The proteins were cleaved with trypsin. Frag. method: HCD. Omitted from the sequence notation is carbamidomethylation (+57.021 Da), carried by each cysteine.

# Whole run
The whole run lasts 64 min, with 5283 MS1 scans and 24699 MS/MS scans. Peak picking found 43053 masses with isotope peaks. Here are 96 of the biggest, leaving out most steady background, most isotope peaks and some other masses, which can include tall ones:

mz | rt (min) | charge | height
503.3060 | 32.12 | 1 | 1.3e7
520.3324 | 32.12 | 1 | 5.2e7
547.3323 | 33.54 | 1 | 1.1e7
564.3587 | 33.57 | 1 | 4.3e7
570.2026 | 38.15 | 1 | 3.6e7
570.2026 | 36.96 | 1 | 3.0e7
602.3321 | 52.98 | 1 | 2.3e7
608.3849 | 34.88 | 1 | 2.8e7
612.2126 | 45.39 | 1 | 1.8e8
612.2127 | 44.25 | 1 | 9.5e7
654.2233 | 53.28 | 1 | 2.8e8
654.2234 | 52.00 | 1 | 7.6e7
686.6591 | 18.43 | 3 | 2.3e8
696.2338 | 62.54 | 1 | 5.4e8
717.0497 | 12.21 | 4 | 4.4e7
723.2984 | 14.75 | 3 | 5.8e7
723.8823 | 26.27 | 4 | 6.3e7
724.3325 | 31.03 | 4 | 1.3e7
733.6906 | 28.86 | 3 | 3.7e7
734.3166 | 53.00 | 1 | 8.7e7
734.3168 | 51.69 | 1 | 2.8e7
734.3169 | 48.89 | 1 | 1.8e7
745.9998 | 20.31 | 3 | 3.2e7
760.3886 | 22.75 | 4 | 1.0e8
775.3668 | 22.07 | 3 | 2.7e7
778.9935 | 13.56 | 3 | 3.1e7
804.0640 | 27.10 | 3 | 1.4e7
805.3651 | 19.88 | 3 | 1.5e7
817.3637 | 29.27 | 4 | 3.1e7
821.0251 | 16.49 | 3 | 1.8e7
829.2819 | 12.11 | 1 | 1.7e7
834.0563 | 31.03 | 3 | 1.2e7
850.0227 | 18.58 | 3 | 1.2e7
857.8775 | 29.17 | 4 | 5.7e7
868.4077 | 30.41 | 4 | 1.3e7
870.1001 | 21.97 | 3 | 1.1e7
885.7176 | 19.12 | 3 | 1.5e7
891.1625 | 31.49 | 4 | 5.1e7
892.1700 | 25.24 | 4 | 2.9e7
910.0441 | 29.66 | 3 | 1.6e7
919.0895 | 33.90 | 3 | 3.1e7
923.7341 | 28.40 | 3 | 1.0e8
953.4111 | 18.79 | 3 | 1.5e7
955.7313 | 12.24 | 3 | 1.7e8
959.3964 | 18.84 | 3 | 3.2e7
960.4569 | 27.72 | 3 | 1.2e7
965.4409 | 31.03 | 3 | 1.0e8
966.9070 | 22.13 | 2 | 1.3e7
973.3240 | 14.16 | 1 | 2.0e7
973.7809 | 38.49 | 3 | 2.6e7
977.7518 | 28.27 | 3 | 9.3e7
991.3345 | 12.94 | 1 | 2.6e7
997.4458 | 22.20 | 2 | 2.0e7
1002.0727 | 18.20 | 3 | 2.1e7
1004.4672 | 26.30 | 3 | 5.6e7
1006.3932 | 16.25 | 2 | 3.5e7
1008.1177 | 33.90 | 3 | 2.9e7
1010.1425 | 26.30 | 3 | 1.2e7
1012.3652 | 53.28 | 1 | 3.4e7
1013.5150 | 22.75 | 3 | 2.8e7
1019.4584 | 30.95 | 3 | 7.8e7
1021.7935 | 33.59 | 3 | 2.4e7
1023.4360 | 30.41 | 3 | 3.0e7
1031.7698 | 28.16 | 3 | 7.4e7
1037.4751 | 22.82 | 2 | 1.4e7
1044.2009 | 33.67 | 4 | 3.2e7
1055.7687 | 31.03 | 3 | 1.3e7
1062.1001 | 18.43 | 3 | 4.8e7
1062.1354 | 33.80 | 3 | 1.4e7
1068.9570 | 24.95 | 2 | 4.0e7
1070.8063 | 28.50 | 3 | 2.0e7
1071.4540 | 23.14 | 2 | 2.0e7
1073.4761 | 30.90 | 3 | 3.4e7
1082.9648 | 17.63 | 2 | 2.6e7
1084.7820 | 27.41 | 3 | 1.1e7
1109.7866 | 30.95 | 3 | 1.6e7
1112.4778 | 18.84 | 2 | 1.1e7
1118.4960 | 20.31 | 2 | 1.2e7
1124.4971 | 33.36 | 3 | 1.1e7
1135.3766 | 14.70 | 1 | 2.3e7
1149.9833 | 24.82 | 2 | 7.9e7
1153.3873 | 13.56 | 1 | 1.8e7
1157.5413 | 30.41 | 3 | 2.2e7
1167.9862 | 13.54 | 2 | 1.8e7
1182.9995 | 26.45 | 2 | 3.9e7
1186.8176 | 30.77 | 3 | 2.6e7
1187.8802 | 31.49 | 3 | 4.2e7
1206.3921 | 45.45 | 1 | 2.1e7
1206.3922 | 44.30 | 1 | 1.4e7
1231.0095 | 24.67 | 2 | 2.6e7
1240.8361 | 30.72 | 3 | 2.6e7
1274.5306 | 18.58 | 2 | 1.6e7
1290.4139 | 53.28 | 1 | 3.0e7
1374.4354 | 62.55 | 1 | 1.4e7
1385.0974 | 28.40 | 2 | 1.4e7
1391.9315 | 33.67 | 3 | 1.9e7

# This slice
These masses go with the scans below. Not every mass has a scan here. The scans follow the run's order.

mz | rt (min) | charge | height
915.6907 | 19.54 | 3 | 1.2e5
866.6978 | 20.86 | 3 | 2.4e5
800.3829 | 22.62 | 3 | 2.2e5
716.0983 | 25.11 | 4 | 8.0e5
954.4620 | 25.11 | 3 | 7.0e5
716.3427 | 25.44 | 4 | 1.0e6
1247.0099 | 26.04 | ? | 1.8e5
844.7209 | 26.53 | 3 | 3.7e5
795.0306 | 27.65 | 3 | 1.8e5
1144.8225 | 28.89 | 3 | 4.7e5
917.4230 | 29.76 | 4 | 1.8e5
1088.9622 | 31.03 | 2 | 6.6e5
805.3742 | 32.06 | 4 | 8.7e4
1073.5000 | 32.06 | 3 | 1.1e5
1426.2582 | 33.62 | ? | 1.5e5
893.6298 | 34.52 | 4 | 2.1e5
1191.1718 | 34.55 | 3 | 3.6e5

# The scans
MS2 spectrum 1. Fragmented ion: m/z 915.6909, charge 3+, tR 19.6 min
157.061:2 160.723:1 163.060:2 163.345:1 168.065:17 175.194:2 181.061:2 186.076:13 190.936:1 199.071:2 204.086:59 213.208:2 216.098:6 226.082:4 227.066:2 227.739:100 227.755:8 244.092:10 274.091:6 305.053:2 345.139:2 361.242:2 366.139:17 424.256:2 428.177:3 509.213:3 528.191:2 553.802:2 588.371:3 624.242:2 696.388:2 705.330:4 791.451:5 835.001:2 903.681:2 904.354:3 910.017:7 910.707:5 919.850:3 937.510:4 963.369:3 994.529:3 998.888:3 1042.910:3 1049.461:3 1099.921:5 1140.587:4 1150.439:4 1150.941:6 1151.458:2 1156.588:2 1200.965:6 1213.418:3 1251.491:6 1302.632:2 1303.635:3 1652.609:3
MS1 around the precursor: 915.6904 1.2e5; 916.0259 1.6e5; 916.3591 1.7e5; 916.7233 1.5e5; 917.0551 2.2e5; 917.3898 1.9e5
Labelled peaks: 216.098 -> a2+ | 226.082 -> b2-H2O+ | 227.066 -> b2-NH3+ | 244.092 -> b2+ | 345.139 -> b3+ | 428.177 -> b4-H2O+ | 509.213 -> y4+ | 624.242 -> y5+ | 910.017 -> precursor-NH3+++ | 919.850 -> y16++ | 963.369 -> y17++ | 998.888 -> y18++ | 1099.921 -> y20++ | 1150.439 -> y21++ | 1150.941 -> y21++ 13C | 1200.965 -> y22++ | 1213.418 -> y10+ | 1251.491 -> y23++ | 1652.609 -> y14+
Putative IDs: {"NETTTDSASSVTNSHDENACDSSCR": "90%"}

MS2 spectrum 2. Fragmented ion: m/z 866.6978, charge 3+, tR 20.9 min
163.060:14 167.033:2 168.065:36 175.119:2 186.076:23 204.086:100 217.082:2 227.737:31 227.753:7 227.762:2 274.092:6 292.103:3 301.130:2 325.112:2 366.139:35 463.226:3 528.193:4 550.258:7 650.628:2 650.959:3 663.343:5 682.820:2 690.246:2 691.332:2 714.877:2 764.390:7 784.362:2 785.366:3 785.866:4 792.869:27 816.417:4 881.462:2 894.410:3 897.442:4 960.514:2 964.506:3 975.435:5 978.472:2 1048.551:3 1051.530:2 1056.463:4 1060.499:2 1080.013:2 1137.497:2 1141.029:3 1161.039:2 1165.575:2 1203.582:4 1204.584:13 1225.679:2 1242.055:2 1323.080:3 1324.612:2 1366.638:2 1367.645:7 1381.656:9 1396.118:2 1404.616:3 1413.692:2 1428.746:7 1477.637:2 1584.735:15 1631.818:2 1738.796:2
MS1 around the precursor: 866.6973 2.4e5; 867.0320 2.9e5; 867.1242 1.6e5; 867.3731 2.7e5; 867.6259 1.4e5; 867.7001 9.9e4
Labelled peaks: 168.065 -> ox HexNAc-2H2O | 175.119 -> y1+ | 186.076 -> ox HexNAc-H2O | 204.086 -> ox HexNAc | 217.082 -> b2+ | 366.139 -> ox HexHexNAc | 463.226 -> y4+ | 528.193 -> ox Hex2HexNAc | 550.258 -> y5+ | 650.628 -> Y3+++ | 650.959 -> Y3+++ 13C | 663.343 -> y6+ | 691.332 -> Y0++ | 764.390 -> y7+ | 792.869 -> Y1++ | 894.410 -> Y2++ | 964.506 -> y9+ | 975.435 -> Y3++ | 1051.530 -> y10+ | 1056.463 -> Y4++ | 1137.497 -> Y5++ | 1165.575 -> y11+ | 1381.656 -> Y0+ | 1584.735 -> Y1+
Putative IDs: {"SENSSLTLSSSNR carrying about 1216 Da of N-glycan of unsettled composition": "90%"}

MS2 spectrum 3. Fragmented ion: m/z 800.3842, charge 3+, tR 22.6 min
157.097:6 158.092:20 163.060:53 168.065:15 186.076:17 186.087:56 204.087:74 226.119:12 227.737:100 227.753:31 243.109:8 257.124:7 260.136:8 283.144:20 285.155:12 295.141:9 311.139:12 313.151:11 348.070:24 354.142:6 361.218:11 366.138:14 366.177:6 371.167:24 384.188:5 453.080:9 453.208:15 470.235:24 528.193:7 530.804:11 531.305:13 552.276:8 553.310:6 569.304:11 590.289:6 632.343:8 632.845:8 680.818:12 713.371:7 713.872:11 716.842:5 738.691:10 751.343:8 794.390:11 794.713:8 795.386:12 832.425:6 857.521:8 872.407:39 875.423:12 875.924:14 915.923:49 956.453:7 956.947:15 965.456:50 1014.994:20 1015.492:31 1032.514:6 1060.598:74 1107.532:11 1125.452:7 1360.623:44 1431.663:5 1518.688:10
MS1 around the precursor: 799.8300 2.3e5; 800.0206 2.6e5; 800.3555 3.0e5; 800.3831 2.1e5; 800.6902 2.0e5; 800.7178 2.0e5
Labelled peaks: 158.092 -> a2+ | 186.087 -> b2+ | 226.119 -> int PQ | 243.109 -> b3+ | 257.124 -> int AGQ | 285.155 -> int GQV | 295.141 -> int SPQ-H2O | 313.151 -> int SPQ | 354.142 -> b4-NH3+ | 361.218 -> y3+ | 371.167 -> b4+ | 384.188 -> int PQSA | 453.208 -> b5-NH3+ | 470.235 -> b5+ | 552.276 -> b6-NH3+ | 569.304 -> b6+ | 590.289 -> y5+ | 680.818 -> y12++ | 738.691 -> y21+++ | 751.343 -> y14-NH3++ | 794.713 -> precursor-NH3+++ | 832.425 -> y7+ | 872.407 -> y16++ | 915.923 -> y17++ | 956.453 -> y18-H2O++ | 956.947 -> y18-NH3++ | 965.456 -> y18++ | 1014.994 -> y19++ | 1015.492 -> y19++ 13C | 1032.514 -> y9+ | 1107.532 -> y21++ | 1360.623 -> y12+ | 1431.663 -> y13+ | 1518.688 -> y14+
Putative IDs: {"NAGQVVSPQSAPACAENKNDVSR": "99%"}

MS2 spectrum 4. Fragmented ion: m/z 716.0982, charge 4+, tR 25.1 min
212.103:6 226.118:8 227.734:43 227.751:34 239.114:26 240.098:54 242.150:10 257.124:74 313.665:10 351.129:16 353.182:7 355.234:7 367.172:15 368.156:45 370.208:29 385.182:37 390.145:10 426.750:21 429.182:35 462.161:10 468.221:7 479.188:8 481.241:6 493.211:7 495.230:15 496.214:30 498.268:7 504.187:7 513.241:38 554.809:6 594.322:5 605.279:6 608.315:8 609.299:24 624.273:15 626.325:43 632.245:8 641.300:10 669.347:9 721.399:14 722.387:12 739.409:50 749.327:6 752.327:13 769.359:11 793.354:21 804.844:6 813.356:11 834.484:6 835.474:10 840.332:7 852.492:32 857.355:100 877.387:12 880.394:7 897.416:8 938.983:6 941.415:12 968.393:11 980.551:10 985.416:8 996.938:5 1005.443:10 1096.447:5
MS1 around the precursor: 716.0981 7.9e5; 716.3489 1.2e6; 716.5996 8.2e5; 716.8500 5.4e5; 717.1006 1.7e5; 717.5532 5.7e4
Labelled peaks: 226.118 -> int QP | 239.114 -> b2-H2O+ | 240.098 -> b2-NH3+ | 242.150 -> int QL | 257.124 -> b2+ | 355.234 -> int QLL | 367.172 -> b3-H2O+ | 368.156 -> b3-NH3+ | 370.208 -> int QQL | 385.182 -> b3+ | 390.145 -> y3+ | 429.182 -> y7++ | 468.221 -> int PQQN | 493.211 -> y8++ | 495.230 -> b4-H2O+ | 496.214 -> b4-NH3+ | 498.268 -> int QQQL | 504.187 -> y4+ | 513.241 -> b4+ | 605.279 -> int PQQNH | 608.315 -> b5-H2O+ | 609.299 -> b5-NH3+ | 626.325 -> b5+ | 632.245 -> y5+ | 721.399 -> b6-H2O+ | 722.387 -> b6-NH3+ | 739.409 -> b6+ | 749.327 -> y12++ | 793.354 -> y7-CH4SO+ | 804.844 -> y13-NH3++ | 813.356 -> y13++ | 834.484 -> b7-H2O+ | 835.474 -> b7-NH3+ | 840.332 -> y7-NH3+ | 852.492 -> b7+ | 857.355 -> y7+ | 877.387 -> y14++ | 941.415 -> y15++ | 968.393 -> y8-NH3+ | 980.551 -> b8+ | 985.416 -> y8+ | 996.938 -> y16-NH3++ | 1005.443 -> y16++ | 1096.447 -> y9-NH3+
Putative IDs: {"QQQQLLIQQQQQQQQQPQQNHM[Oxidation]S": "99%"}

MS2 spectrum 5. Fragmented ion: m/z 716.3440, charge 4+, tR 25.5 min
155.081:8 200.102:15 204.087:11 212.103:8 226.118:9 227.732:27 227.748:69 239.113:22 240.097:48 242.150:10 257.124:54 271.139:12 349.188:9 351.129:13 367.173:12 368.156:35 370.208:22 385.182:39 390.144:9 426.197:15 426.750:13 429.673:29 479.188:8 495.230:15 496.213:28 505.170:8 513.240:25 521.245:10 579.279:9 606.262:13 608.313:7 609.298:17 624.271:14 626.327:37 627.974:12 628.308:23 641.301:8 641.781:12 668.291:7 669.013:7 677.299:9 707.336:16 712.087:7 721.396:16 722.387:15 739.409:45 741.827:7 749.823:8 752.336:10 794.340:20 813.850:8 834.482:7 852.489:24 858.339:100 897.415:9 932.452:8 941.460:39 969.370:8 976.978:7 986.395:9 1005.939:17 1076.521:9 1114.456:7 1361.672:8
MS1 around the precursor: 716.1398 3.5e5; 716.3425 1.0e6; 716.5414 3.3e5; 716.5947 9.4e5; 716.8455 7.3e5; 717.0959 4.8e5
Relative to scan 4, the neutral mass is about 0.98 Da heavier. Recurring here: that scan's b2+, b3+, b4+, b5+, b6+, b7+ and y3+. Shifted by that mass, divided by the ion's charge: scan 4's y4+ to 505.170, y7+ to 858.339, y7++ to 429.673, y8+ to 986.395, y12++ to 749.823.
Labelled peaks: 226.118 -> int QP | 239.113 -> b2-H2O+ | 240.097 -> b2-NH3+ | 242.150 -> int QL | 257.124 -> b2+ | 367.173 -> b3-H2O+ | 368.156 -> b3-NH3+ | 370.208 -> int QQL | 385.182 -> b3+ | 390.144 -> y3+ | 429.673 -> y7++ | 495.230 -> b4-H2O+ | 496.213 -> b4-NH3+ | 505.170 -> y4+ | 513.240 -> b4+ | 606.262 -> int PQQN[Deamidated]H | 608.313 -> b5-H2O+ | 609.298 -> b5-NH3+ | 626.327 -> b5+ | 712.087 -> precursor-NH3++++ | 721.396 -> b6-H2O+ | 722.387 -> b6-NH3+ | 739.409 -> b6+ | 749.823 -> y12++ | 794.340 -> y7-CH4SO+ | 813.850 -> y13++ | 834.482 -> b7-H2O+ | 852.489 -> b7+ | 858.339 -> y7+ | 969.370 -> y8-NH3+ | 986.395 -> y8+ | 1005.939 -> y16++ | 1114.456 -> y9+
Putative IDs: {"QQQQLLIQQQQQQQQQPQQN[Deamidated]HM[Oxidation]S": "90%"}

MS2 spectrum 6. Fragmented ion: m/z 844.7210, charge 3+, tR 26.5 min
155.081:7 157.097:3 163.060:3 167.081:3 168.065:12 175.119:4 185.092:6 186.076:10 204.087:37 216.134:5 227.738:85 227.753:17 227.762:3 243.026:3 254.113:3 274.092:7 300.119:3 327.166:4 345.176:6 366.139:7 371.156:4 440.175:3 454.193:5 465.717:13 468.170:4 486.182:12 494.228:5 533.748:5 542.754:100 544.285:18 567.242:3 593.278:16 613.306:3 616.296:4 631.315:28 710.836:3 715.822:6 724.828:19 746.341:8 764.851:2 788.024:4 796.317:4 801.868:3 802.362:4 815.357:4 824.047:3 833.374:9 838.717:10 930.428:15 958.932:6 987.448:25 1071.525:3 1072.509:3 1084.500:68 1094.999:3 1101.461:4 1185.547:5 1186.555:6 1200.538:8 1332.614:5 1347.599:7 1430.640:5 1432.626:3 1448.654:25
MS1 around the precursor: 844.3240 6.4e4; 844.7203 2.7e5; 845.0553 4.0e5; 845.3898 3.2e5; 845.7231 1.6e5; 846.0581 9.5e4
Labelled peaks: 155.081 -> int PG | 157.097 -> int PS-CO | 167.081 -> int PS-H2O | 175.119 -> y1+ | 185.092 -> int PS | 216.134 -> b2+ | 300.119 -> int PSD | 327.166 -> b3-H2O+ | 345.176 -> b3+ | 371.156 -> int PGTD | 454.193 -> int PGPSD | 465.717 -> y9++ | 486.182 -> int PGTDD | 494.228 -> y10++ | 533.748 -> y11-H2O++ | 542.754 -> y11++ | 544.285 -> y5+ | 593.278 -> y12++ | 613.306 -> y6-H2O+ | 616.296 -> b6+ | 631.315 -> y6+ | 715.822 -> b14-H2O++ | 724.828 -> b14++ | 746.341 -> y7+ | 801.868 -> b16++ | 815.357 -> y8-H2O+ | 833.374 -> y8+ | 838.717 -> precursor-H2O+++ | 930.428 -> y9+ | 958.932 -> y19++ | 987.448 -> y10+ | 1084.500 -> y11+ | 1101.461 -> b11+ | 1185.547 -> y12+ | 1186.555 -> y12+ 13C | 1200.538 -> b12+ | 1332.614 -> y13+ | 1347.599 -> b13+ | 1430.640 -> b14-H2O+ | 1448.654 -> b14+
Putative IDs: {"SKEPSSPGTDDVFTPGPSDSPGSQR": "99%"}

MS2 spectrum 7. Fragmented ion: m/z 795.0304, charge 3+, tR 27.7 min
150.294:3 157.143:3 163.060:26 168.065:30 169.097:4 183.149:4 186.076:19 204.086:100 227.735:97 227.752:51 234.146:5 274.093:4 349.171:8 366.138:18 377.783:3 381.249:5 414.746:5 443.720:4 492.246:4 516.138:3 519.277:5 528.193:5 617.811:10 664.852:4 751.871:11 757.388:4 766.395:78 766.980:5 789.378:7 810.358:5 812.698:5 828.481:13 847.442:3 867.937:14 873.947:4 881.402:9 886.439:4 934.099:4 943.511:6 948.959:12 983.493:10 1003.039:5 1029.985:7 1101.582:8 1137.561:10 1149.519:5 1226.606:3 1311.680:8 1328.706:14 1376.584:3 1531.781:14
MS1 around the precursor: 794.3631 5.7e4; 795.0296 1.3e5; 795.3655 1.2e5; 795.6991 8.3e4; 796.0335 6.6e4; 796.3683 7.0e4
Labelled peaks: 168.065 -> ox HexNAc-2H2O | 186.076 -> ox HexNAc-H2O | 204.086 -> ox HexNAc | 234.146 -> y2+ | 349.171 -> y3+ | 366.138 -> ox HexHexNAc | 381.249 -> int PIVA | 414.746 -> y8++ | 519.277 -> y5+ | 528.193 -> ox Hex2HexNAc | 664.852 -> Y0++ | 766.395 -> Y1++ | 828.481 -> y8+ | 867.937 -> Y2++ | 943.511 -> y9+ | 948.959 -> Y3++ | 1029.985 -> Y4++ | 1101.582 -> y11+ | 1328.706 -> Y0+ | 1531.781 -> Y1+
Putative IDs: {"LN[Glycan:HexNAc2Hex4]GTDPIVAVDSK": "90%"}

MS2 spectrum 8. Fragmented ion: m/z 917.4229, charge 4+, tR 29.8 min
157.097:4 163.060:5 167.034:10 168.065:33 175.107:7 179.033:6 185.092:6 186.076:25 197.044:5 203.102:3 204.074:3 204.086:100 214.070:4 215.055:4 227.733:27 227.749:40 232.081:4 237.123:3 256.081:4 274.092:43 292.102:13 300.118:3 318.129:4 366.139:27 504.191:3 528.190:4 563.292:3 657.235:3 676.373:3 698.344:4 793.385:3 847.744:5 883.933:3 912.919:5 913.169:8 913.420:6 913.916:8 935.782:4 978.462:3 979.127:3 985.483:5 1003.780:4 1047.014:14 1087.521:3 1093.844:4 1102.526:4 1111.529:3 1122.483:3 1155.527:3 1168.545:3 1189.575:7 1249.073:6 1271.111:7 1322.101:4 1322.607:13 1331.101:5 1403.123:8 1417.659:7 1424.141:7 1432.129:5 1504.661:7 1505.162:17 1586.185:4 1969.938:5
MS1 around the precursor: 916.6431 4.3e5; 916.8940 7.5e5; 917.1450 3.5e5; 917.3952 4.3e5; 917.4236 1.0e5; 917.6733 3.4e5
Labelled peaks: 175.107 -> a2+ | 185.092 -> b2-H2O+ | 203.102 -> b2+ | 300.118 -> b3-H2O+ | 318.129 -> b3+ | 504.191 -> b5+ | 698.344 -> y19+++ | 793.385 -> y22+++ | 847.744 -> y23+++ | 912.919 -> precursor-H2O++++ | 913.169 -> precursor-NH3++++ | 913.420 -> precursor-NH3++++ 13C | 935.782 -> y25+++ | 978.462 -> y26+++ | 1047.014 -> y19++ | 1102.526 -> y20-H2O++ | 1111.529 -> y20++ | 1155.527 -> y31+++ | 1189.575 -> y22++ | 1271.111 -> y23++ | 1417.659 -> y13+
Putative IDs: {"TTDADETQTYYGVEPSLQHLPAKENQEESGNSK": "90%"}

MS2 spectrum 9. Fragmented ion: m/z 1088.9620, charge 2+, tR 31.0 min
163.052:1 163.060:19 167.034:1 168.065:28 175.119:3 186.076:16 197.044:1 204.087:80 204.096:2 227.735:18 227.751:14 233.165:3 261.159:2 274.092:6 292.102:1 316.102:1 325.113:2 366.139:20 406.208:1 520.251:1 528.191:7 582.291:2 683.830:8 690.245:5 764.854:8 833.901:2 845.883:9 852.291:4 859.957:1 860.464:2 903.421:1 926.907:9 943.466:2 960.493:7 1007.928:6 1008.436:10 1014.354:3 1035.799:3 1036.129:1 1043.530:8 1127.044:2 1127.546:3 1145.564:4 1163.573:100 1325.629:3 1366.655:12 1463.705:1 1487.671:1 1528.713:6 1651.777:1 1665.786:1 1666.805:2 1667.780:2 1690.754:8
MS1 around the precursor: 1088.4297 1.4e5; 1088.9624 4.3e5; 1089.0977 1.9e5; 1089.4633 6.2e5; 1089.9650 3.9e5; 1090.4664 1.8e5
Labelled peaks: 168.065 -> ox HexNAc-2H2O | 175.119 -> y1+ | 186.076 -> ox HexNAc-H2O | 204.087 -> ox HexNAc | 233.165 -> a2+ | 261.159 -> b2+ | 366.139 -> ox HexHexNAc | 406.208 -> b3-H2O+ | 520.251 -> b4-H2O+ | 528.191 -> ox Hex2HexNAc | 582.291 -> Y1++ | 683.830 -> Y2++ | 764.854 -> Y3++ | 845.883 -> Y4++ | 926.907 -> Y5++ | 960.493 -> Y0+ | 1163.573 -> Y1+ | 1366.655 -> Y2+ | 1528.713 -> Y3+ | 1690.754 -> Y4+
Putative IDs: {"FLYNFTR carrying about 1216 Da of N-glycan of unsettled composition": "90%"}

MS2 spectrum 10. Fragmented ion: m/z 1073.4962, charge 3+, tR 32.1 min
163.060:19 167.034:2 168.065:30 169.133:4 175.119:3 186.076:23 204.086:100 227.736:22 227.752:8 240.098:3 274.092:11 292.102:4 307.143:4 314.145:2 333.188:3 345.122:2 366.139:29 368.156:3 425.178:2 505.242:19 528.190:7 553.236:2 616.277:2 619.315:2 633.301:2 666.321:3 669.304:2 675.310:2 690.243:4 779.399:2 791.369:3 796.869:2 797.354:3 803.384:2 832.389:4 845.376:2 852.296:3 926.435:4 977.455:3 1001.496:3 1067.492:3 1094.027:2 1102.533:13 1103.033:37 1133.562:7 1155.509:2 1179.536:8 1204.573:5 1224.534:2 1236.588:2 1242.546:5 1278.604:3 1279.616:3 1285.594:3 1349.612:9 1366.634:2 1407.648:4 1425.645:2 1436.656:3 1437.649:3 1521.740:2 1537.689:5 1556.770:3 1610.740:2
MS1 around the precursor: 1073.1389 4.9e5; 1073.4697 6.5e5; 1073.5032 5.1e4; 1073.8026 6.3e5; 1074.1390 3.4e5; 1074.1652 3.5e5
Labelled peaks: 307.143 -> y2+ | 345.122 -> b3+ | 505.242 -> y4+ | 616.277 -> y5-NH3+ | 633.301 -> y5+ | 669.304 -> b6+ | 675.310 -> y12++ | 791.369 -> y7+ | 797.354 -> b7+ | 977.455 -> y8+ | 1067.492 -> precursor-H2O+++ | 1155.509 -> b10+ | 1224.534 -> b11-H2O+ | 1242.546 -> b11+ | 1349.612 -> y12+ | 1436.656 -> y13+ | 1437.649 -> y13+ 13C | 1537.689 -> y14+ | 1610.740 -> b15+
Putative IDs: {"CPSPNLQTQESPVATATSPTSSWSAQPTCK": "90%"}

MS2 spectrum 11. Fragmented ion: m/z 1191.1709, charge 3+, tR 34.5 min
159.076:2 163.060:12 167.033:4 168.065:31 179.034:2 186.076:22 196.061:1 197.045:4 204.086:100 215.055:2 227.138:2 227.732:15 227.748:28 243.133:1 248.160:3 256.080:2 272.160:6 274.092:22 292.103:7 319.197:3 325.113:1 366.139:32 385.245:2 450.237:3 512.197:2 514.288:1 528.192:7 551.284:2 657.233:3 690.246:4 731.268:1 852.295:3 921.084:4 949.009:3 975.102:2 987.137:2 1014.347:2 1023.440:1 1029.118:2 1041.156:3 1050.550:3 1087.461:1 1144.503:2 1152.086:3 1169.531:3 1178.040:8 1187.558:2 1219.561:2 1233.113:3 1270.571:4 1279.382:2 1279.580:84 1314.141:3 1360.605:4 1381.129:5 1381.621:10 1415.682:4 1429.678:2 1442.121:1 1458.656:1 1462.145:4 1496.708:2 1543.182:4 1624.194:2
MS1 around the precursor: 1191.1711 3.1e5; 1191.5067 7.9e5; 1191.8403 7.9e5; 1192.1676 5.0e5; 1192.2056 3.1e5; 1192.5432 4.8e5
Labelled peaks: 159.076 -> b2+ | 168.065 -> ox HexNAc-2H2O | 186.076 -> ox HexNAc-H2O | 204.086 -> ox HexNAc | 243.133 -> int LE | 248.160 -> y2+ | 272.160 -> b3+ | 319.197 -> y3+ | 366.139 -> ox HexHexNAc | 385.245 -> b4+ | 450.237 -> y4+ | 514.288 -> b5+ | 528.192 -> ox Hex2HexNAc | 551.284 -> y5+ | 921.084 -> Y2+++ | 975.102 -> Y3+++ | 1029.118 -> Y4+++ | 1169.531 -> b11-H2O+ | 1178.040 -> Y0++ | 1187.558 -> b11+ | 1279.580 -> Y1++ | 1381.129 -> Y2++ | 1381.621 -> Y2++ 13C | 1429.678 -> b13+ | 1462.145 -> Y3++ | 1543.182 -> Y4++ | 1624.194 -> Y5++
Putative IDs: {"SALLEFACAHSLENCTTMATK carrying about 1216 Da of N-glycan of unsettled composition": "90%"}

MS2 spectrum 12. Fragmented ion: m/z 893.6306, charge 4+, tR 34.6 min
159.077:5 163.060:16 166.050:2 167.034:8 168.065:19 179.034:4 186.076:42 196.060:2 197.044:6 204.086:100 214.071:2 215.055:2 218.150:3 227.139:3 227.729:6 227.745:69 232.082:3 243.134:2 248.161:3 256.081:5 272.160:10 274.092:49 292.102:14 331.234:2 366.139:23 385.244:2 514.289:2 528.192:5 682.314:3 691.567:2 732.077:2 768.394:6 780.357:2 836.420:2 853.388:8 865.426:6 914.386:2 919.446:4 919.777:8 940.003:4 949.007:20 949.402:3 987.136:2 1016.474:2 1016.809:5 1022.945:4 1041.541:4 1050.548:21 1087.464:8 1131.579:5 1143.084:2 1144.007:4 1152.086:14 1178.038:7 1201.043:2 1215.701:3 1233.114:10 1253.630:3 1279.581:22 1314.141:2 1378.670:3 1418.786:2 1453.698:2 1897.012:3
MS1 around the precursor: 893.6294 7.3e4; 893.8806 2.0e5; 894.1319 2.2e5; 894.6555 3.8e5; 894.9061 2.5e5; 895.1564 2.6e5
Labelled peaks: 159.077 -> b2+ | 168.065 -> ox HexNAc-2H2O | 186.076 -> ox HexNAc-H2O | 204.086 -> ox HexNAc | 243.134 -> int LE | 248.161 -> y2+ | 272.160 -> b3+ | 366.139 -> ox HexHexNAc | 385.244 -> b4+ | 514.289 -> b5+ | 528.192 -> ox Hex2HexNAc | 853.388 -> Y1+++ | 1178.038 -> Y0++ | 1279.581 -> Y1++
Putative IDs: {"SALLEFACAHSLENCTTMATK, glycosylated (about 1216 Da of glycan, composition uncertain)": "90%"}

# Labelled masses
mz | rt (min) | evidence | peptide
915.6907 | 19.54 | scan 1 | NETTTDSASSVTNSHDENACDSSCR
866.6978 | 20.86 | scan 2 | SENSSLTLSSSNR carrying about 1216 Da of N-glycan of unsettled composition
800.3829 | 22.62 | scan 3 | NAGQVVSPQSAPACAENKNDVSR
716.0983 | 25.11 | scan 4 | QQQQLLIQQQQQQQQQPQQNHM[Oxidation]S
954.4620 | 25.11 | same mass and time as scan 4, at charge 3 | QQQQLLIQQQQQQQQQPQQNHM[Oxidation]S
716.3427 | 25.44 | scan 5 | QQQQLLIQQQQQQQQQPQQN[Deamidated]HM[Oxidation]S
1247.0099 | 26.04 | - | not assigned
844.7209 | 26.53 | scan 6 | SKEPSSPGTDDVFTPGPSDSPGSQR
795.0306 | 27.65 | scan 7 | LN[Glycan:HexNAc2Hex4]GTDPIVAVDSK
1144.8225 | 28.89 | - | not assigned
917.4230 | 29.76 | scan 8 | TTDADETQTYYGVEPSLQHLPAKENQEESGNSK
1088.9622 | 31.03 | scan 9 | FLYNFTR plus an N-glycan near 1216 Da; its composition is open
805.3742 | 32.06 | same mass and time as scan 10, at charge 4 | CPSPNLQTQESPVATATSPTSSWSAQPTCK
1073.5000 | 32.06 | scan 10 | CPSPNLQTQESPVATATSPTSSWSAQPTCK
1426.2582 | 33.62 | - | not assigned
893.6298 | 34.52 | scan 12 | SALLEFACAHSLENCTTMATK plus an N-glycan near 1216 Da; its composition is open
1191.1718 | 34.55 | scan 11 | SALLEFACAHSLENCTTMATK with an N-glycan of about 1216 Da, composition not settled